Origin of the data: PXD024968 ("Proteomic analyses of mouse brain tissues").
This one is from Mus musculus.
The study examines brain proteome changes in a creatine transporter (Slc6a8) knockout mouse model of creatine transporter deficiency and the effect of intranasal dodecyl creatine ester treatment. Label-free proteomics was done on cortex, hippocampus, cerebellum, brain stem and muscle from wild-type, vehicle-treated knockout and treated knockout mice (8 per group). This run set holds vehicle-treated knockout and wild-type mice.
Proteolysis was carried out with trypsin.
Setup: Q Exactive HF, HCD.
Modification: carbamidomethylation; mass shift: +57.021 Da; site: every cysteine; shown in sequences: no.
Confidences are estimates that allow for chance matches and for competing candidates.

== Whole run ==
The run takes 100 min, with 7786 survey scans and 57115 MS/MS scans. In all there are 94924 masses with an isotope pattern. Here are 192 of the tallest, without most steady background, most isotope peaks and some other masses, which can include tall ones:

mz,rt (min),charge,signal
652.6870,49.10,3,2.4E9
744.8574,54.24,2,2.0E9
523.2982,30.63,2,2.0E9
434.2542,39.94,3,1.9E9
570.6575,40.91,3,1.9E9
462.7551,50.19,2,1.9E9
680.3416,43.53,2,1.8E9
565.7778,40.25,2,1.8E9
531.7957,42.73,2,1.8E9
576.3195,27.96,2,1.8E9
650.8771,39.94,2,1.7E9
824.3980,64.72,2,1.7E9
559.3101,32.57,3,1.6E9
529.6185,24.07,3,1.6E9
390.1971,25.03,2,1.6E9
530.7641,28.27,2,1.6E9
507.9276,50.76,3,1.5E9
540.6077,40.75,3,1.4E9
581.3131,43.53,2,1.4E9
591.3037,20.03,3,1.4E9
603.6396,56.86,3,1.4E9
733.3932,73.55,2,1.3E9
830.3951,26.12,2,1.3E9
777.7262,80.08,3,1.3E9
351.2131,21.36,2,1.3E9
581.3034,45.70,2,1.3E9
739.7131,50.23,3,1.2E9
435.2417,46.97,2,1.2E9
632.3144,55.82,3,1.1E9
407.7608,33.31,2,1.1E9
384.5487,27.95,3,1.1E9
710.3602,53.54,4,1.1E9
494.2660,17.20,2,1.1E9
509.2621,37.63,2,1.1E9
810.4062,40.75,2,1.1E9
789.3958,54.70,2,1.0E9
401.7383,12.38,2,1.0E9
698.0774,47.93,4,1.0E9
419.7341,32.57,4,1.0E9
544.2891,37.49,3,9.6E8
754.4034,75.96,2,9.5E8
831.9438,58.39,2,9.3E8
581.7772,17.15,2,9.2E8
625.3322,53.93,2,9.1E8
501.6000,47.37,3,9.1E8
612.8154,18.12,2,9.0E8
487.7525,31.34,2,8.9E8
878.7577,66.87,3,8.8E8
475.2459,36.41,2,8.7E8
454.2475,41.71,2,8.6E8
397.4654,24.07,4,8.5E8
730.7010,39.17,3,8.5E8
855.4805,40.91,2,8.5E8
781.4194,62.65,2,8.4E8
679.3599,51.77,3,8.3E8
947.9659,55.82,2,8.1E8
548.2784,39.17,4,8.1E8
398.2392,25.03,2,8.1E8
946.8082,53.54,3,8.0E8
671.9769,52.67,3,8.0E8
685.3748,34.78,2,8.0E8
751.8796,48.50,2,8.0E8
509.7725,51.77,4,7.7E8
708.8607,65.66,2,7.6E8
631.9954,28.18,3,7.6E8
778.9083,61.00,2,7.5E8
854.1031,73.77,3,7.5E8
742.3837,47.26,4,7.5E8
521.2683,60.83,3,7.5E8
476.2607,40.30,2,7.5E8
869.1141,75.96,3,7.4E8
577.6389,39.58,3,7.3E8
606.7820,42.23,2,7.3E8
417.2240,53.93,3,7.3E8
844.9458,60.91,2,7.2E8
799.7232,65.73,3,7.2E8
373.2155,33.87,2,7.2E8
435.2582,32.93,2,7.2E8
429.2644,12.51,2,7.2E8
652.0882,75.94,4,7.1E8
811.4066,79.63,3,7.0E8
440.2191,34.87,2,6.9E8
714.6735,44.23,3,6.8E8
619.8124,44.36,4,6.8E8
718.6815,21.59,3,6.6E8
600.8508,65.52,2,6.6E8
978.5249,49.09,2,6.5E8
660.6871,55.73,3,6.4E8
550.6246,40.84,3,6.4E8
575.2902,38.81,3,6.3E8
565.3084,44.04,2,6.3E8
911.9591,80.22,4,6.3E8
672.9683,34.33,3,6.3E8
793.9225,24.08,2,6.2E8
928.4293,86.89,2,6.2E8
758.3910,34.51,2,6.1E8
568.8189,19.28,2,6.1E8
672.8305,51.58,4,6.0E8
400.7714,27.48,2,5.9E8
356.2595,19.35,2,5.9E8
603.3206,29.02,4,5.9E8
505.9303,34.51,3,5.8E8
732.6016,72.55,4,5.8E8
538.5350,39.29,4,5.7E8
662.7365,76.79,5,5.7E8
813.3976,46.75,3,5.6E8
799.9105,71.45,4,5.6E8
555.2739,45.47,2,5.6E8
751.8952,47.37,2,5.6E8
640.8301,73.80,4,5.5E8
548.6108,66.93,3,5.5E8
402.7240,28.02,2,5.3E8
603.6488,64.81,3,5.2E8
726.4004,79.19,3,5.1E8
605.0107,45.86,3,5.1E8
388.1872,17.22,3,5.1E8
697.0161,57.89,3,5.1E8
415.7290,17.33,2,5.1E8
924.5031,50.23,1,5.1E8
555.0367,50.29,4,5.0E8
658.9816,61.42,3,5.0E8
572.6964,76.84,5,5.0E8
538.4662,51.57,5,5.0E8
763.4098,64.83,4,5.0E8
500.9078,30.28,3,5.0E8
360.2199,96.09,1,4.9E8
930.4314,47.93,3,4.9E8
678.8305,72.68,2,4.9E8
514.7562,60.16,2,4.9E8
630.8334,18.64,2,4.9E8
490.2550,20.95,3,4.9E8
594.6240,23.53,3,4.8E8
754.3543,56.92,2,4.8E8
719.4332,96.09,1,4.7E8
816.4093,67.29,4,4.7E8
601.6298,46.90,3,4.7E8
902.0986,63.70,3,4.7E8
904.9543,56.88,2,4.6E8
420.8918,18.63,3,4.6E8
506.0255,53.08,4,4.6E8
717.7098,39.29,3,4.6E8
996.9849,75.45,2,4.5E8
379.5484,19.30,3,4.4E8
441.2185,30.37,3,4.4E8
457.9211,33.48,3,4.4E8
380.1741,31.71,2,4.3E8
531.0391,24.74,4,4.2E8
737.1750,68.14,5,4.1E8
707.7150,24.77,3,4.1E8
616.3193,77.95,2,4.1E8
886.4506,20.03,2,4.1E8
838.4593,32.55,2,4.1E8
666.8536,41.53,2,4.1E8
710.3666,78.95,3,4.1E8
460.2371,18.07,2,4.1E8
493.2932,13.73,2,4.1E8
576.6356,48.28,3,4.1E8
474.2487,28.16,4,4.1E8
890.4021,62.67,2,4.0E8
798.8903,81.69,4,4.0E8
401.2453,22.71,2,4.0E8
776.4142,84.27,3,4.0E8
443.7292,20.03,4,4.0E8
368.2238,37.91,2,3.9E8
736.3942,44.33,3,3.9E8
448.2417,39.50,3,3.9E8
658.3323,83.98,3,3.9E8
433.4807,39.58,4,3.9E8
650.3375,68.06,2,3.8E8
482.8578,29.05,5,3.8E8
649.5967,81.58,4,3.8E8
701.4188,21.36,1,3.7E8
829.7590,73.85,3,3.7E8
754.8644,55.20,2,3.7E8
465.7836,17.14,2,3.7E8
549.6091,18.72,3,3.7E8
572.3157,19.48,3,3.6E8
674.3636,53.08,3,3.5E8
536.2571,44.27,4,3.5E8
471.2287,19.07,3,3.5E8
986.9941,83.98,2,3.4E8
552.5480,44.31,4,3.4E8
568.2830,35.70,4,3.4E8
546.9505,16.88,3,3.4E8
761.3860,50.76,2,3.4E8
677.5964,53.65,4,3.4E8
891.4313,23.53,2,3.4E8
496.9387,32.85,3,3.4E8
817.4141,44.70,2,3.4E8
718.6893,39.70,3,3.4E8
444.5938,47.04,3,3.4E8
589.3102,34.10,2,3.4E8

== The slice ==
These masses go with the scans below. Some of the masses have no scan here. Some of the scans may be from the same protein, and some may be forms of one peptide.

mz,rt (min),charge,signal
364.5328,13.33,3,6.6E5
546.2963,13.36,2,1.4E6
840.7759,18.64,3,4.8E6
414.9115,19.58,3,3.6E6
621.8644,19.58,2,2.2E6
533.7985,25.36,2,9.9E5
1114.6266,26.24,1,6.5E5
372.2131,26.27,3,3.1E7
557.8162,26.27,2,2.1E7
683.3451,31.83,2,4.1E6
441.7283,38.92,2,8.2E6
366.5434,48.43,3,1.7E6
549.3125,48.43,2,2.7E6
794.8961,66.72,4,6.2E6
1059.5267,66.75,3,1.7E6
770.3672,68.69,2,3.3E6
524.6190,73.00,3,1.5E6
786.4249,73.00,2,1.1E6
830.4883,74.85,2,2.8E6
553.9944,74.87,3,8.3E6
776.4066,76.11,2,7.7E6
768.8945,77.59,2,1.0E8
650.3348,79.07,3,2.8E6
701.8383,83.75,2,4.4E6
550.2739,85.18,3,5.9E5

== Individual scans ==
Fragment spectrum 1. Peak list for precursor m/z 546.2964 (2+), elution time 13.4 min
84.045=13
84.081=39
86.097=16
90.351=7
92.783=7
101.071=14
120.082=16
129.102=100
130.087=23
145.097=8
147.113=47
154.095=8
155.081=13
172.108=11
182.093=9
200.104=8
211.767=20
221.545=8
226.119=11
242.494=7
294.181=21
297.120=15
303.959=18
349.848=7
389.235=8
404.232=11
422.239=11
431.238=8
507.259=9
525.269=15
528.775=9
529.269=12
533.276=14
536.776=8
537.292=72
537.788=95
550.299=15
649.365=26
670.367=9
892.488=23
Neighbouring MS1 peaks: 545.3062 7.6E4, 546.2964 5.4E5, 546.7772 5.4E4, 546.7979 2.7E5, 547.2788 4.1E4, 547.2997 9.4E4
Best match: QADKVQQFK [almost certain, 99%]
Peak labels: 84.05 (imm(Q-NH3)), 84.08 (imm(K-NH3)), 101.07 (a1), 120.08 (imm(F)), 129.10 (y1-H2O), 130.09 (y1-NH3), 147.11 (y1), 172.11 (a2), 182.09 (b2-H2O), 200.10 (b2), 294.18 (y2), 297.12 (b3-H2O), 389.24 (y6++), 404.23 (y3-H2O), 422.24 (y3), 525.27 (b5-NH3), 533.28 (y4-NH3), 537.29 (precursor-H2O++), 537.79 (precursor-NH3++), 550.30 (y4), 649.37 (y5), 892.49 (y7)

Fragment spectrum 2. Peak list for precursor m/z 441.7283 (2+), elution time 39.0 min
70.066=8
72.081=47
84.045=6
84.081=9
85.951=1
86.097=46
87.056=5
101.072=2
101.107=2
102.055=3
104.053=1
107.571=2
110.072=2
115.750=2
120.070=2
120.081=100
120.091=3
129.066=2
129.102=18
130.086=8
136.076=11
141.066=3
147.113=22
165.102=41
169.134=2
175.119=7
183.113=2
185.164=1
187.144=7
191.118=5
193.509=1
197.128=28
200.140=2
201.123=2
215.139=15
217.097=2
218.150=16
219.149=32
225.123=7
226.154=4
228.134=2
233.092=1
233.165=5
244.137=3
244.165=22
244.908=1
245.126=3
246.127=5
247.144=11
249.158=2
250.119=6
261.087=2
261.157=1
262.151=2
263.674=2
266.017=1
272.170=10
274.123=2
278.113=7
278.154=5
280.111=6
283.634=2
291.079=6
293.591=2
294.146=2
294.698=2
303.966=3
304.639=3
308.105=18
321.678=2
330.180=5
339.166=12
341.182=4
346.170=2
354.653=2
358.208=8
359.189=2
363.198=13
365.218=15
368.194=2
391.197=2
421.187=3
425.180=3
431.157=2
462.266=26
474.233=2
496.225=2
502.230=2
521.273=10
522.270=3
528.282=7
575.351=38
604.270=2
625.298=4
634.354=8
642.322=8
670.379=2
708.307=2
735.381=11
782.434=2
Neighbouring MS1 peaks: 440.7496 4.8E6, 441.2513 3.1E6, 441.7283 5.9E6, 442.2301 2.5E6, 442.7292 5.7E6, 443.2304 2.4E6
Best match: FCLVTSR [almost certain, 99%]
Peak labels: 72.08 (imm(V)), 86.10 (imm(L/I)), 120.08 (imm(F)), 175.12 (y1), 244.14 (y2-H2O), 245.13 (y2-NH3), 262.15 (y2), 280.11 (a2), 308.11 (b2), 346.17 (y3-NH3), 359.19 (y6-H2O++), 363.20 (y3), 368.19 (y6++), 421.19 (b3), 462.27 (y4), 575.35 (y5), 735.38 (y6)

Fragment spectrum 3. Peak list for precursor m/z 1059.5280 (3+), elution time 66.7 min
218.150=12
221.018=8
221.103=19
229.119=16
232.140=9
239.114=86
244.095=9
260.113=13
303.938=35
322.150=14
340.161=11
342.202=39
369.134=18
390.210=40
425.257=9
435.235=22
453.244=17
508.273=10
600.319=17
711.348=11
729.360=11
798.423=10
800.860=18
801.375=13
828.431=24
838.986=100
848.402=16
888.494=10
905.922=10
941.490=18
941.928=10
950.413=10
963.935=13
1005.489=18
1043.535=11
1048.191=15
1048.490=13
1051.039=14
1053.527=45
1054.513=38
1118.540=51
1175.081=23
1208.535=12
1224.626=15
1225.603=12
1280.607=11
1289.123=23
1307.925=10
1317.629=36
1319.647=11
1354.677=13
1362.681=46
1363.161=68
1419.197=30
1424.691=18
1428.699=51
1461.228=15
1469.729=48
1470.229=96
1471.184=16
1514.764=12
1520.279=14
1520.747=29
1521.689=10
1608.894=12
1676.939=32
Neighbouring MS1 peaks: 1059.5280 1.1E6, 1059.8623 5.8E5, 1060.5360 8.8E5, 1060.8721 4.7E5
Best match: HTTIFEVLPEKADRDQYELLCLDNTR [almost certain, 99%]
Peak labels: 221.10 (b2-H2O), 229.12 (int. EV), 239.11 (b2), 244.10 (int. DQ), 322.15 (b3-H2O), 340.16 (b3), 342.20 (int. EVL), 390.21 (y3), 435.24 (b4-H2O), 453.24 (b4), 600.32 (b5), 711.35 (b6-H2O), 729.36 (b6), 828.43 (b7), 848.40 (y13++), 905.92 (y14++), 1005.49 (y16++), 1053.53 (precursor-H2O+++), 1118.54 (y18++), 1175.08 (y19++), 1224.63 (y20++), 1280.61 (y21-NH3++), 1289.12 (y21++), 1362.68 (y22++), 1419.20 (y23++), 1424.69 (y11), 1461.23 (y24-NH3++), 1469.73 (y24++), 1470.23 (y24++ M+1), 1520.28 (y25++), 1521.69 (y12-H2O)

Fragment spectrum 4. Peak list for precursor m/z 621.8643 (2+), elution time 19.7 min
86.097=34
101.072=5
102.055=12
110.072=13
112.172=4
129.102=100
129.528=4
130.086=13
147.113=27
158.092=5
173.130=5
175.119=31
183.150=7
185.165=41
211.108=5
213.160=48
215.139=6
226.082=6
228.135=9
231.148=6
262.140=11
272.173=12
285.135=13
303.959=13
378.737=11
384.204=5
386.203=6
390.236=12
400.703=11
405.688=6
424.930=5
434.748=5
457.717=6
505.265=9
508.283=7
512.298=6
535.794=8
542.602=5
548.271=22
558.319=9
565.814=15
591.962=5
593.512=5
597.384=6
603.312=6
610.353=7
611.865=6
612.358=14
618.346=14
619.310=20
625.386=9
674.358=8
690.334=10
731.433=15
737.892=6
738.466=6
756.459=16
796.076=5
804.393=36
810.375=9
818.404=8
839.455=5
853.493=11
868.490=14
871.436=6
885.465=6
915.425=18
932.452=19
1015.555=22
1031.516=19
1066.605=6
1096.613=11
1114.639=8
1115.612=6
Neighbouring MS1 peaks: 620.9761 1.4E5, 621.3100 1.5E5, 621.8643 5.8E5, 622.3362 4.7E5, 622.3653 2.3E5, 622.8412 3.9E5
Best match: KVFHILDKDK [almost certain, 99%]
Peak labels: 86.10 (imm(L/I)), 110.07 (imm(H)), 129.10 (y1-H2O), 130.09 (y1-NH3), 147.11 (y1), 262.14 (y2), 384.20 (int. VFH), 390.24 (y3), 434.75 (y7++), 505.27 (y4), 508.28 (y8++), 512.30 (b4), 597.38 (a5), 618.35 (y5), 625.39 (b5), 731.43 (y6), 738.47 (b6), 853.49 (b7), 868.49 (y7), 1015.56 (y8), 1096.61 (b9)

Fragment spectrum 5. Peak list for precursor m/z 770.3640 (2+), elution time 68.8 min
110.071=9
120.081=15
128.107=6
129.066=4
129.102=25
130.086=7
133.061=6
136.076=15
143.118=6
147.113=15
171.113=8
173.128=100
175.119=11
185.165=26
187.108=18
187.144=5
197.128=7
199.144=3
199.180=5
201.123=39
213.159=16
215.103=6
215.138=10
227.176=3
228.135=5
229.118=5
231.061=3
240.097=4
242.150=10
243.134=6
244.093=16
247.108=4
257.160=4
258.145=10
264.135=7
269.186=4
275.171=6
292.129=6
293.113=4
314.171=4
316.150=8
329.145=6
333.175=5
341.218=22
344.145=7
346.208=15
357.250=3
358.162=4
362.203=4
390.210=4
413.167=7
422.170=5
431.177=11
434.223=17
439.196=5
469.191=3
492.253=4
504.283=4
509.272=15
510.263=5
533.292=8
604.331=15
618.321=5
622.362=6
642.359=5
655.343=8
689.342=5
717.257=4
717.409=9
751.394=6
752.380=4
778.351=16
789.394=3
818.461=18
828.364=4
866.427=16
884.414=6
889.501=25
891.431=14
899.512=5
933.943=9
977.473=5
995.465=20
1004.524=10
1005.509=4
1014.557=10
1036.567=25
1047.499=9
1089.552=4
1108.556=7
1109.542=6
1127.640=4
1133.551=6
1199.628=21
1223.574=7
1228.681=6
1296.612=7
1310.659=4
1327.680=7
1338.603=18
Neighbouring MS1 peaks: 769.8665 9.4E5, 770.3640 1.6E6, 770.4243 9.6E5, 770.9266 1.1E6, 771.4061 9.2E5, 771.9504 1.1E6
Best match: DQYELLCLDNTR [highly likely, 90%] or SIDDLEDELYAQK isolated at M+1 [less likely, 5%]
Another sequence also explains some of the peaks.
Peak labels (top candidate): 136.08 (imm(Y)), 175.12 (y1), 244.09 (b2), 390.21 (y3), 618.32 (y5), 778.35 (y6), 891.43 (y7), 1004.52 (y8), 1133.55 (y9), 1296.61 (y10)
Probable second peptide in the scan: VIQYFATIAVTGEK, charge 2, m/z 770.43; its peaks: 147.11 (y1), 213.16 (b2), 333.18 (y3), 341.22 (b3), 434.22 (y4), 504.28 (b4), 533.29 (y5), 604.33 (y6), 717.41 (y7), 818.46 (y8), 889.50 (y9), 1036.57 (y10), 1199.63 (y11), 1327.68 (y12)

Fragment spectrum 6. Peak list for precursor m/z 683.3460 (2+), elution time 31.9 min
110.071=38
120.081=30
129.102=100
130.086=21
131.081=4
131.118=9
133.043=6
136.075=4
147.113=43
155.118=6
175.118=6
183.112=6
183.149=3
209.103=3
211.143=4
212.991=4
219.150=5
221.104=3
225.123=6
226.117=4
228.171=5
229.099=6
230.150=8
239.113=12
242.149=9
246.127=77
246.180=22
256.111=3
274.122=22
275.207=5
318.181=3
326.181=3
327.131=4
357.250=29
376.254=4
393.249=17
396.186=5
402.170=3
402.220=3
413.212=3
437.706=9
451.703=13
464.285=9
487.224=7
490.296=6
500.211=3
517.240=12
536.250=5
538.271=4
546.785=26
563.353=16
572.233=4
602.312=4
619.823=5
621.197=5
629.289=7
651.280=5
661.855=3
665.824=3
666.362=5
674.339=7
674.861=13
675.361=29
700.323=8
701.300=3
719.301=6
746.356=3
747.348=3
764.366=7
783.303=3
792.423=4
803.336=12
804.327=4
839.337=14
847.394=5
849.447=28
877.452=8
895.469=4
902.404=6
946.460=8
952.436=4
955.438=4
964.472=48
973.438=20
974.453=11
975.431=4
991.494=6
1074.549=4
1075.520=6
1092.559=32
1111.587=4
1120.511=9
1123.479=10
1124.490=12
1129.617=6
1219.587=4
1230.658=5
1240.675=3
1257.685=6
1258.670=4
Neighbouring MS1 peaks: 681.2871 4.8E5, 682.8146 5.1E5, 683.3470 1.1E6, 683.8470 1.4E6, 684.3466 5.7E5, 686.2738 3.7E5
Best match: CLKDGGGDVAFVK [almost certain, 99%]
Peak labels: 120.08 (imm(F)), 129.10 (y1-H2O), 130.09 (y1-NH3), 133.04 (a1), 147.11 (y1), 228.17 (y2-H2O), 246.13 (a2), 246.18 (y2), 256.11 (b2-H2O), 274.12 (b2), 318.18 (int. VAF), 393.25 (y3), 402.17 (b8++), 402.22 (b3), 451.70 (b9++), 464.29 (y4), 487.22 (b10++), 500.21 (b4-NH3), 517.24 (b4), 538.27 (y11-NH3++), 546.79 (y11++), 563.35 (y5), 674.34 (precursor-H2O++), 792.42 (y8), 803.34 (b8), 849.45 (y9), 902.40 (b9), 946.46 (y10-H2O), 955.44 (b10-H2O), 964.47 (y10), 973.44 (b10), 1074.55 (y11-H2O), 1092.56 (y11), 1120.51 (b11), 1219.59 (b12)

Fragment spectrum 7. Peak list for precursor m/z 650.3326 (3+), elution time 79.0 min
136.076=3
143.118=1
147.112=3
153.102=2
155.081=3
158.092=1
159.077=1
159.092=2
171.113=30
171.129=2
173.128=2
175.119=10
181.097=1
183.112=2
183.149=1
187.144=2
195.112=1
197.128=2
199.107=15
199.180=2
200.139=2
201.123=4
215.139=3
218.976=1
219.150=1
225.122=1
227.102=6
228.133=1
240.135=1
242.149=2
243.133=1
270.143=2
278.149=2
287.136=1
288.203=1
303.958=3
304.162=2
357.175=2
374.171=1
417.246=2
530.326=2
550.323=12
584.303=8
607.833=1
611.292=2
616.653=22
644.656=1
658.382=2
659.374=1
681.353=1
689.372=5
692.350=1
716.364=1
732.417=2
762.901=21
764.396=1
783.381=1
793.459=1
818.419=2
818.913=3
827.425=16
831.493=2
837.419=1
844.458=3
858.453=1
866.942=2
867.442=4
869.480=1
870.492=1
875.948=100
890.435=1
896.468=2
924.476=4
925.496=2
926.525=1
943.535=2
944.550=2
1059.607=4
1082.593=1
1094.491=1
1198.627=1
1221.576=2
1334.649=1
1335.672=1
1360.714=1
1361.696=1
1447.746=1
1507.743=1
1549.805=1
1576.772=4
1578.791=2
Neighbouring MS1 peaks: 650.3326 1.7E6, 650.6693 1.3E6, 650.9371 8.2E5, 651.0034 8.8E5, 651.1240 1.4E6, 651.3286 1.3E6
Best match: TPPEFYDRVWQILER [almost certain, 99%]
Peak labels: 136.08 (imm(Y)), 158.09 (y1-NH3), 159.09 (imm(W)), 171.11 (a2), 175.12 (y1), 181.10 (b2-H2O), 195.11 (int. PP), 199.11 (b2), 215.14 (int. LE-CO), 225.12 (int. LE-H2O), 227.10 (int. PE), 242.15 (int. QI), 243.13 (int. LE), 278.15 (b3-H2O), 287.14 (y2-NH3), 304.16 (y2), 374.17 (int. PEF), 417.25 (y3), 530.33 (y4), 550.32 (y8++), 584.30 (y13+++), 607.83 (y9++), 616.65 (y14+++), 644.66 (precursor-NH3+++), 658.38 (y5), 689.37 (y10++), 762.90 (y11++), 818.42 (y12-H2O++), 818.91 (y12-NH3++), 827.43 (y12++), 844.46 (y6), 866.94 (y13-H2O++), 867.44 (y13-NH3++), 875.95 (y13++), 924.48 (y14++), 926.53 (y7-NH3), 943.54 (y7), 1082.59 (y8-NH3), 1360.71 (y10-NH3), 1507.74 (y11-NH3)

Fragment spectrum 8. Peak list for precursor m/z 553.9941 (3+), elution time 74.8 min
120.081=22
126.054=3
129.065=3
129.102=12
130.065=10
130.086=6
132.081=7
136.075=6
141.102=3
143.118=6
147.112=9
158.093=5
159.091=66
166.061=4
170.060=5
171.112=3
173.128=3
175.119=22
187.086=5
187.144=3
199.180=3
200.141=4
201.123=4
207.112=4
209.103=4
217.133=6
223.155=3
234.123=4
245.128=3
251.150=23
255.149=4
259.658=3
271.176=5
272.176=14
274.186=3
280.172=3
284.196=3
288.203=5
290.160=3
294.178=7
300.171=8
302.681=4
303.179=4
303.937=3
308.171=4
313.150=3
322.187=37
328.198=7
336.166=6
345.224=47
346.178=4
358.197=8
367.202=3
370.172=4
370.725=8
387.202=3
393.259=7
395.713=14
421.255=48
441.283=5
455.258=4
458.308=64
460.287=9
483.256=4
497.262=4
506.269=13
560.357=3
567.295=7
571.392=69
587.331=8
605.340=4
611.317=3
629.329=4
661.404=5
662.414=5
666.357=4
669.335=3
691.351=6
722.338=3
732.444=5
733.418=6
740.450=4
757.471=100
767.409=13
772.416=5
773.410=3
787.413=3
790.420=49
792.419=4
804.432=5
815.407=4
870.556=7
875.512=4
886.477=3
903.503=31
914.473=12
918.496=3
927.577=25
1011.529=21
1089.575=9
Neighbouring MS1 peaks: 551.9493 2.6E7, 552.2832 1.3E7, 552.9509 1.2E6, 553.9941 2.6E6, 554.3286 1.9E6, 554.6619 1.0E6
Best match: LHAVPSQGLWLLGLR [almost certain, 99%]
Peak labels: 143.12 (int. AV-CO), 158.09 (y1-NH3), 159.09 (imm(W)), 171.11 (int. AV), 175.12 (y1), 209.10 (int. HA), 223.16 (a2), 251.15 (b2), 259.66 (b5++), 271.18 (y2-NH3), 272.18 (int. LW-CO), 284.20 (int. LLG), 288.20 (y2), 300.17 (int. LW), 308.17 (int. HAV), 313.15 (int. PSQ), 322.19 (b3), 328.20 (y3-NH3), 345.22 (y3), 358.20 (b7-H2O++), 367.20 (b7++), 370.17 (int. PSQG), 370.73 (y6-NH3++), 387.20 (b8-NH3++), 393.26 (a4), 395.71 (b8++), 421.26 (b4), 441.28 (y4-NH3), 458.31 (y4), 483.26 (int. PSQGL), 571.39 (y5), 587.33 (b6-H2O), 605.34 (b6), 669.34 (int. PSQGLW), 740.45 (y6-NH3), 757.47 (y6), 772.42 (b8-H2O), 790.42 (b8), 870.56 (y7), 875.51 (a9), 886.48 (b9-NH3), 903.50 (b9), 927.58 (y8), 1089.58 (b10)

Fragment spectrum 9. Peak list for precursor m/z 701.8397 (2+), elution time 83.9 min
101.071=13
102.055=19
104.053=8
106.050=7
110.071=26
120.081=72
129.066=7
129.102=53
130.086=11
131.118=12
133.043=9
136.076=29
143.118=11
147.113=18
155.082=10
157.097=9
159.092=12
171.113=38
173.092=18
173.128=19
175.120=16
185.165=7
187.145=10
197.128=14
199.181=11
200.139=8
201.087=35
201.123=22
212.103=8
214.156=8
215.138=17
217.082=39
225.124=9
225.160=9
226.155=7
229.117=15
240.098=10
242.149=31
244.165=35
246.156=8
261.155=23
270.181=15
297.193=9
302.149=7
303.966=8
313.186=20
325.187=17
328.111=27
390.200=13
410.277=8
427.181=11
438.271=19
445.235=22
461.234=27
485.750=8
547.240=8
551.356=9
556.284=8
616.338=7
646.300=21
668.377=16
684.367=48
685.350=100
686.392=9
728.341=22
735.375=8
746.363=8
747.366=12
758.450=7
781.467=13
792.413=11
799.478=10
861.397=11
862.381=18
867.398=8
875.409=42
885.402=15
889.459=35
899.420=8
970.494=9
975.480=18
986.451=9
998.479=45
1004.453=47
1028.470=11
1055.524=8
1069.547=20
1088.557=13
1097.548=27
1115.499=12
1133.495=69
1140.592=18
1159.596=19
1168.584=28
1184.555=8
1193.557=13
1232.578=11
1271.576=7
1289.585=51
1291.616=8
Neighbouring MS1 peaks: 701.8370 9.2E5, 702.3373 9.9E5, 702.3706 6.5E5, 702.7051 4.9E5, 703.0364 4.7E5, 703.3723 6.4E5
Best match: no peptide assigned

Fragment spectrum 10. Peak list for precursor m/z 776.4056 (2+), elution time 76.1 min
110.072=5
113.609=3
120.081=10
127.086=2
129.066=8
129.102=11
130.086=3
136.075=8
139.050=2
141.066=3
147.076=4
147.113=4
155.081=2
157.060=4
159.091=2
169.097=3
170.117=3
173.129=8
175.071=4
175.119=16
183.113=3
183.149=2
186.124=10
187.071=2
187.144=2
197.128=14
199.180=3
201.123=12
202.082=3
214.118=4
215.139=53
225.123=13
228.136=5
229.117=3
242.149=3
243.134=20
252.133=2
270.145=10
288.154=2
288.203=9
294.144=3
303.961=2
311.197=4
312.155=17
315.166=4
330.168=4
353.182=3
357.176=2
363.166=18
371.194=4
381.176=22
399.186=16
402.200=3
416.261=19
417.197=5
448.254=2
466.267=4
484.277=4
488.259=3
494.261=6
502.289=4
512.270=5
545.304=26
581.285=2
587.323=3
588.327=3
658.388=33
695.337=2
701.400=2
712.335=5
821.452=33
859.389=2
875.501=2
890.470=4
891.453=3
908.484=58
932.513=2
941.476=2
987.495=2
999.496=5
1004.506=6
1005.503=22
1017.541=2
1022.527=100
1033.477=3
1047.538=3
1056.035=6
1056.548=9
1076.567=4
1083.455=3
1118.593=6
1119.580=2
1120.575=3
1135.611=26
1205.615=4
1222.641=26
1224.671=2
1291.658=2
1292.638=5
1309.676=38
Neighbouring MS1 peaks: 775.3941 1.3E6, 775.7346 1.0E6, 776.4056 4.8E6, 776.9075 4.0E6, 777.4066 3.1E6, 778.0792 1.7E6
Best match: ELSSLNSYLEQLR [almost certain, 99%]
Peak labels: 136.08 (imm(Y)), 147.08 (int. SS-CO), 157.06 (int. SS-H2O), 173.13 (int. LS-CO), 175.07 (int. SS), 175.12 (y1), 183.11 (int. LS-H2O), 201.12 (int. LS), 202.08 (int. NS), 215.14 (a2), 225.12 (b2-H2O), 228.14 (int. LN), 242.15 (int. QL), 243.13 (b2), 270.15 (int. LSS-H2O), 288.15 (int. LSS), 288.20 (y2), 312.16 (b3-H2O), 315.17 (int. SLN), 330.17 (b3), 353.18 (int. LEQ-H2O), 371.19 (int. LEQ), 399.19 (b4-H2O), 402.20 (int. SSLN), 416.26 (y3), 417.20 (b4), 484.28 (int. LEQL), 512.27 (b5-H2O), 545.30 (y4), 658.39 (y5), 821.45 (y6), 890.47 (y7-H2O), 891.45 (y7-NH3), 908.48 (y7), 1005.50 (y8-NH3), 1022.53 (y8), 1118.59 (y9-NH3), 1135.61 (y9), 1205.62 (y10-NH3), 1222.64 (y10), 1291.66 (y11-H2O), 1292.64 (y11-NH3), 1309.68 (y11)

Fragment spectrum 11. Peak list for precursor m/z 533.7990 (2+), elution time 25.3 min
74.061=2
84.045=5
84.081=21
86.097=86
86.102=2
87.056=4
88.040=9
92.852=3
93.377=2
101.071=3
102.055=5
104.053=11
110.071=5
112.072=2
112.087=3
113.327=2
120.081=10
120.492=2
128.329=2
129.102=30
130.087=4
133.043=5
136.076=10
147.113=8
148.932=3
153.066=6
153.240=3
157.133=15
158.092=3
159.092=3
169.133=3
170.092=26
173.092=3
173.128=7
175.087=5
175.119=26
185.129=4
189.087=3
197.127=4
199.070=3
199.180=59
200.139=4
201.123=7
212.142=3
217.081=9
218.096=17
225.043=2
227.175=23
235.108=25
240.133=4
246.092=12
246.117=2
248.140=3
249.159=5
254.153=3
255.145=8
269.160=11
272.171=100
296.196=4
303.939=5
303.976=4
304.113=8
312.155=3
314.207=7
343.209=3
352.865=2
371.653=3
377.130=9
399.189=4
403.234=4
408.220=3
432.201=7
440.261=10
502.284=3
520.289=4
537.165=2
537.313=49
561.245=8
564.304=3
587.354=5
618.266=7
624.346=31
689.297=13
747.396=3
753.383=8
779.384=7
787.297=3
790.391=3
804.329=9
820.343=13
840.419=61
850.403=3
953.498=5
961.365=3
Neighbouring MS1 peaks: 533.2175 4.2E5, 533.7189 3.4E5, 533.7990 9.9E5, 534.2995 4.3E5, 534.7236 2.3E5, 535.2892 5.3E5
Best match: ILSESPPPAR [almost certain, 98%]
Peak labels: 84.05 (imm(E-H2O)), 86.10 (imm(L/I)), 102.06 (imm(E)), 112.09 (imm(R-NH3)), 158.09 (y1-NH3), 173.13 (int. LS-CO), 175.12 (y1), 189.09 (int. SE-CO), 199.07 (int. SE-H2O), 199.18 (a2), 201.12 (int. LS), 217.08 (int. SE), 227.18 (b2), 269.16 (y5++), 296.20 (b3-H2O), 304.11 (int. SES), 314.21 (b3), 343.21 (y3), 440.26 (y4), 520.29 (y5-NH3), 537.31 (y5), 624.35 (y6), 753.38 (y7), 840.42 (y8), 953.50 (y9)

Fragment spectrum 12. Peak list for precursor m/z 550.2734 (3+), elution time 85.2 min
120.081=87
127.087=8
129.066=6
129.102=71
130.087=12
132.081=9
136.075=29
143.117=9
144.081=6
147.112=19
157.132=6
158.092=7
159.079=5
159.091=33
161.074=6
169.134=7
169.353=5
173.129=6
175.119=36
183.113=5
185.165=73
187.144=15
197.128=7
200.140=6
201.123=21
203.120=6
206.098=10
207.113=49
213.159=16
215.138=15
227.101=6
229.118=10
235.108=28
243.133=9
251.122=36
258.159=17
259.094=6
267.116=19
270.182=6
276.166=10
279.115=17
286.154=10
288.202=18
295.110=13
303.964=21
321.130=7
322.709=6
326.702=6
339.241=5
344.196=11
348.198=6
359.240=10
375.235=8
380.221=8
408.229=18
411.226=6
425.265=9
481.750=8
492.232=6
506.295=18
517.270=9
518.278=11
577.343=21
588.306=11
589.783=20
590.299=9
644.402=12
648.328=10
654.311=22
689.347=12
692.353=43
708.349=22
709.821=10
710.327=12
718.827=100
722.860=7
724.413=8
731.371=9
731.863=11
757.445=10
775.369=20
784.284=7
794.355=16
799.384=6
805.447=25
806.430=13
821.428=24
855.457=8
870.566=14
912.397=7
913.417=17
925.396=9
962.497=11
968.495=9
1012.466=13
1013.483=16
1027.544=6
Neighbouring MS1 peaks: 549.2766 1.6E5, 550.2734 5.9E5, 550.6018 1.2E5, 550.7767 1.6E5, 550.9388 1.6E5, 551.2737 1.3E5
Best match: VIEEVSDMFAFIAR and a sodium ion in place of a proton (+21.982 Da), position not fixed by the fragments [highly likely, 90%]
Peak labels: 120.08 (imm(F)), 158.09 (y1-NH3), 175.12 (y1), 185.17 (a2), 213.16 (b2), 359.24 (y3), 577.34 (y5), 589.78 (y10++), 654.31 (y11++), 709.82 (y12-H2O++), 710.33 (y12-H2O++ M+1), 718.83 (y12++), 724.41 (y6), 775.37 (y13++), 794.36 (b7), 855.46 (y7), 925.40 (b8)

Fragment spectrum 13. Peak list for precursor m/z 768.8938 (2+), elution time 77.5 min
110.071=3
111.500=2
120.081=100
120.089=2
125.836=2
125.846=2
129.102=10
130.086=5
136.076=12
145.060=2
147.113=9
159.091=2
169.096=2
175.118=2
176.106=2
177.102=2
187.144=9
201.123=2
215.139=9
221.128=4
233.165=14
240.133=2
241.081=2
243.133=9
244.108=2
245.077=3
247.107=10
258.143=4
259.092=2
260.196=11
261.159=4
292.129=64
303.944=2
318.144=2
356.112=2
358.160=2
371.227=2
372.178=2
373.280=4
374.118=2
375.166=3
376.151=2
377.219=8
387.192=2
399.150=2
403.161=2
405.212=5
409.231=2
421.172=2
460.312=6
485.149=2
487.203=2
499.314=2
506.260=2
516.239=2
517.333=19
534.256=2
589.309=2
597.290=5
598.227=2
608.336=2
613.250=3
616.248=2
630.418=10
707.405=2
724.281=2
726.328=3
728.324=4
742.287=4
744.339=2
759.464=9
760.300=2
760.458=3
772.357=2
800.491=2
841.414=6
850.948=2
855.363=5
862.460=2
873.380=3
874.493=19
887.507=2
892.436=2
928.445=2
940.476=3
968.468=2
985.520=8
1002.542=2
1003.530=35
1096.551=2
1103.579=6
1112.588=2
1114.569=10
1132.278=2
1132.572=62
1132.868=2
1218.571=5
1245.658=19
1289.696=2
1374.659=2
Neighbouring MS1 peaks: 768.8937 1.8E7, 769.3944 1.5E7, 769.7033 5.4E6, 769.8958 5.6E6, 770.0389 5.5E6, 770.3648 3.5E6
Best match: SGFIEEDELGSILK [almost certain, 99%]
Peak labels: 120.08 (imm(F)), 129.10 (y1-H2O), 130.09 (y1-NH3), 145.06 (b2), 147.11 (y1), 201.12 (int. SI), 215.14 (int. IE-CO), 233.17 (int. FI-CO), 240.13 (int. LGS-H2O), 241.08 (int. EE-H2O), 243.13 (int. IE), 245.08 (int. ED), 258.14 (int. LGS), 259.09 (int. EE), 260.20 (y2), 261.16 (int. FI), 292.13 (b3), 358.16 (int. DEL), 371.23 (y7-H2O++), 372.18 (int. IEE), 373.28 (y3), 374.12 (int. EED), 377.22 (a4), 405.21 (b4), 460.31 (y4), 487.20 (int. IEED), 506.26 (a5), 516.24 (b5-H2O), 517.33 (y5), 534.26 (b5), 630.42 (y6), 759.46 (y7), 874.49 (y8), 985.52 (y9-H2O), 1003.53 (y9), 1114.57 (y10-H2O), 1132.57 (y10), 1245.66 (y11)

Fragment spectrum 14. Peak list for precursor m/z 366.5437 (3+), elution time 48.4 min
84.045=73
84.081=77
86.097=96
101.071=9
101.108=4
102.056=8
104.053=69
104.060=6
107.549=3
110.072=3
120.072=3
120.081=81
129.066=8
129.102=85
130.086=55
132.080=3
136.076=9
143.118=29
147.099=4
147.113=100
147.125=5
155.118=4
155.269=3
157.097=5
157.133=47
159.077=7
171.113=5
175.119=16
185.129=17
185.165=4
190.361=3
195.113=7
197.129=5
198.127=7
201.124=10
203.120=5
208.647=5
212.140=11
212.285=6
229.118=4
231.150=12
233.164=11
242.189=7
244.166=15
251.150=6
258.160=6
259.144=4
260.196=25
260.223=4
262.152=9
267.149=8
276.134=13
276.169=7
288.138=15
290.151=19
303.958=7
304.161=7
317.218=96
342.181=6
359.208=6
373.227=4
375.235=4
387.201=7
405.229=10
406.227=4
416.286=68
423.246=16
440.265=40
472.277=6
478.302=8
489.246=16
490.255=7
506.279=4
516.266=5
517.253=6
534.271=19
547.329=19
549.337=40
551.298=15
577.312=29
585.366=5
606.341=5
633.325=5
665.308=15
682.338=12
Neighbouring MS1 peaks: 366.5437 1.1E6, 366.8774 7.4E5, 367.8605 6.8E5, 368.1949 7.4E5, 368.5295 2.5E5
Best match: KFFQMVGLK [almost certain, 99%]
Peak labels: 84.05 (imm(Q-NH3)), 84.08 (imm(K-NH3)), 86.10 (imm(L/I)), 101.07 (imm(Q)), 101.11 (a1), 104.05 (imm(M)), 120.08 (imm(F)), 129.10 (y1-H2O), 130.09 (y1-NH3), 143.12 (int. GL-CO), 147.11 (y1), 157.10 (int. VG), 171.11 (int. GL), 203.12 (b3-H2O++), 208.65 (y4++), 258.16 (b2-H2O), 259.14 (b2-NH3), 260.20 (y2), 267.15 (b4-H2O++), 276.13 (int. FQ), 276.17 (b2), 288.14 (int. MVG), 317.22 (y3), 405.23 (b3-H2O), 416.29 (y4), 534.27 (b4-NH3), 547.33 (y5), 551.30 (b4), 665.31 (b5-NH3), 682.34 (b5)

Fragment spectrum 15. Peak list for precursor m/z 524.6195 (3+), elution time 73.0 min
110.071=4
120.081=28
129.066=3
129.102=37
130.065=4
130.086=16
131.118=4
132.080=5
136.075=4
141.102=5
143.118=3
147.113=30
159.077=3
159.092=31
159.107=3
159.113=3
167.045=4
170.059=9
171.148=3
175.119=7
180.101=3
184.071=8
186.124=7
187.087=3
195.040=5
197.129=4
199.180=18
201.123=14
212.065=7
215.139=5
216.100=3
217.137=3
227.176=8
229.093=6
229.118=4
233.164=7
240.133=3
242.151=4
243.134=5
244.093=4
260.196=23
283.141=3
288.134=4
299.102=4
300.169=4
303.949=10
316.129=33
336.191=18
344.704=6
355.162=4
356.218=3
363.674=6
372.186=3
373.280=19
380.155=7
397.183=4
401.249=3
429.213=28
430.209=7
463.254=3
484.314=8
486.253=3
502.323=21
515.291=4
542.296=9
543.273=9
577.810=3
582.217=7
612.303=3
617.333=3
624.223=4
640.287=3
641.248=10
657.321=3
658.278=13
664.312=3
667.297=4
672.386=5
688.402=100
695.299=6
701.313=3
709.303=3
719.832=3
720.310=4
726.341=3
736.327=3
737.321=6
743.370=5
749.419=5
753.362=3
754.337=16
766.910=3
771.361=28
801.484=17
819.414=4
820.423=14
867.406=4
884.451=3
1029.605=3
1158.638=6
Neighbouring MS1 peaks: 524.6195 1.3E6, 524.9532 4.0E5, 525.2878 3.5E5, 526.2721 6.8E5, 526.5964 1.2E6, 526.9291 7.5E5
Best match: NNGKEDLIWEILK [almost certain, 99%]
Peak labels: 129.10 (y1-H2O), 130.09 (y1-NH3), 147.11 (y1), 159.09 (imm(W)), 186.12 (int. GK), 199.18 (int. LI-CO), 201.12 (int. DL-CO), 212.07 (b2-NH3), 215.14 (int. EI-CO), 227.18 (int. LI), 229.09 (b2), 229.12 (int. DL), 243.13 (int. EI), 260.20 (y2), 288.13 (int. WE-CO), 300.17 (int. IW), 316.13 (int. WE), 336.19 (y5-NH3++), 344.70 (y5++), 356.22 (int. EIL), 373.28 (y3), 397.18 (b4-NH3), 401.25 (y6++), 429.21 (int. IWE), 484.31 (y4-H2O), 486.25 (int. KEDL), 502.32 (y4), 542.30 (int. LIWE), 641.25 (b6-NH3), 658.28 (b6), 672.39 (y11++), 688.40 (y5), 743.37 (a7), 754.34 (b7-NH3), 771.36 (b7), 801.48 (y6), 884.45 (b8), 1029.61 (y8), 1158.64 (y9)

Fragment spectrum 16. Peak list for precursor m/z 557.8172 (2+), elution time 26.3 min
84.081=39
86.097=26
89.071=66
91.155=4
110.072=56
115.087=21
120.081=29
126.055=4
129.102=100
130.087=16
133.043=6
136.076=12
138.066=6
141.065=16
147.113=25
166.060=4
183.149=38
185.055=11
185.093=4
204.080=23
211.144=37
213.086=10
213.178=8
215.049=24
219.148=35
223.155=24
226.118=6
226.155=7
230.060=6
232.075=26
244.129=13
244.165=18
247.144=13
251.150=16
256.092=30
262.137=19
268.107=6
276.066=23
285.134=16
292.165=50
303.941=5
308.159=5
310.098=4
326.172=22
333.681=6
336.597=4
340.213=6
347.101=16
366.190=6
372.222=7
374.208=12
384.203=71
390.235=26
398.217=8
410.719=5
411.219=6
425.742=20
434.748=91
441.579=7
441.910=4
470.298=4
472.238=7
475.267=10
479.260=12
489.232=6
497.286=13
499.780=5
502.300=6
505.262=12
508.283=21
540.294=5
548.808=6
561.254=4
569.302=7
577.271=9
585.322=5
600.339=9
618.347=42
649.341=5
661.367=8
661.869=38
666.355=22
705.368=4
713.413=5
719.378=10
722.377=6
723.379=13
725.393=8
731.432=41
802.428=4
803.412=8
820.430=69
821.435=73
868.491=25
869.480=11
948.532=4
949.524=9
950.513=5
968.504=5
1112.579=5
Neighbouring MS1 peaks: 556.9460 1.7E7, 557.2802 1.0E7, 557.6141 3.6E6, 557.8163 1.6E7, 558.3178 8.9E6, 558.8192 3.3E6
Relative to scan 4, the neutral mass is about 128.09 Da lighter. Shared peaks include that scan's y2, y3, y4, y5, y6, y7, y7++ and y8++. Shifted by that mass: scan 4's b4 to 384.20 (b3 here), b5 to 497.29 (b4 here), b7 to 725.39 (b6 here).
Best match: VFHILDKDK [almost certain, 99%]
Peak labels: 84.08 (imm(K-NH3)), 86.10 (imm(L/I)), 110.07 (imm(H)), 120.08 (imm(F)), 129.10 (y1-H2O), 130.09 (y1-NH3), 147.11 (y1), 219.15 (a2), 244.13 (y2-H2O), 247.14 (b2), 262.14 (y2), 366.19 (b3-H2O), 372.22 (y3-H2O), 384.20 (b3), 390.24 (y3), 398.22 (int. FHI), 425.74 (y7-H2O++), 434.75 (y7++), 470.30 (int. ILDK), 472.24 (int. LDKD), 479.26 (int. HILD), 497.29 (b4), 505.26 (y4), 508.28 (y8++), 548.81 (precursor-H2O++), 600.34 (y5-H2O), 618.35 (y5), 713.41 (y6-H2O), 725.39 (b6), 731.43 (y6), 868.49 (y7), 950.51 (b8-H2O)
Probable second peptide in the scan: ACDPIYKPGPPNNPK, charge 3, m/z 556.61; its peaks: 232.08 (b2), 244.17 (y2), 347.10 (b3), 569.30 (y5), 666.36 (y6), 723.38 (y7), 820.43 (y8), 948.53 (y9)

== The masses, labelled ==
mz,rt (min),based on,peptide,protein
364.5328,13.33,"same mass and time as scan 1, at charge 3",QADKVQQFK,Phkb
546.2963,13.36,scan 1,QADKVQQFK,Phkb
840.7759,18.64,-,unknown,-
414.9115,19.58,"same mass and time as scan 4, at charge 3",KVFHILDKDK,Pvalb
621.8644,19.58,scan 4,KVFHILDKDK,Pvalb
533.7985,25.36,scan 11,ILSESPPPAR,Trim72
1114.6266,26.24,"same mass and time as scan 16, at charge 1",VFHILDKDK,Pvalb
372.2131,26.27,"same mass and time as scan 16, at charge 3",VFHILDKDK,Pvalb
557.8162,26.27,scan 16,VFHILDKDK,Pvalb
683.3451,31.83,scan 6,CLKDGGGDVAFVK,Tf
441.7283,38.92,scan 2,FCLVTSR,Trim72
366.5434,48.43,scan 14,KFFQMVGLK,Pvalb
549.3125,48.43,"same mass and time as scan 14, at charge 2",KFFQMVGLK,Pvalb
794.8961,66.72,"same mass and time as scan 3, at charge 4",HTTIFEVLPEKADRDQYELLCLDNTR,Tf
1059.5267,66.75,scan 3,HTTIFEVLPEKADRDQYELLCLDNTR,Tf
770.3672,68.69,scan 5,DQYELLCLDNTR,Tf
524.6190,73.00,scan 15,NNGKEDLIWEILK,Tf
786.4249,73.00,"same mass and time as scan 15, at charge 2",NNGKEDLIWEILK,Tf
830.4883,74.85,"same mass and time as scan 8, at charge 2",LHAVPSQGLWLLGLR,Trim72
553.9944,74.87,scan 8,LHAVPSQGLWLLGLR,Trim72
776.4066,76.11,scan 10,ELSSLNSYLEQLR,Trim72
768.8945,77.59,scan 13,SGFIEEDELGSILK,Pvalb
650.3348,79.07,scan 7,TPPEFYDRVWQILER,Phkb
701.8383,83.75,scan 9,unknown,-
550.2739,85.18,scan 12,VIEEVSDMFAFIAR with a sodium ion in place of a proton (+21.982 Da); the site is not settled,Prep

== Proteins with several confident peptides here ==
- Scans 1 and 7: 2 peptides of Phosphorylase b kinase regulatory subunit beta (Phkb, Q7TSH2). These scans cover residues 124-132 and 929-943 of its 1085 residues.
- Scans 2, 8, 10 and 11: 4 peptides of Tripartite motif-containing protein 72 (Trim72, Q1XH17). These scans cover residues 208-220, 241-247, 251-260 and 372-386 of its 477 residues.
- Scans 3, 5, 6 and 15: 4 peptides of Serotransferrin (Tf, Q921I1). These scans cover residues 213-251 and 275-287 of its 697 residues.
- Scans 4, 13, 14 and 16: 4 peptides of Parvalbumin alpha (Pvalb, P32848). These scans cover residues 29-37 and 46-69 of its 110 residues.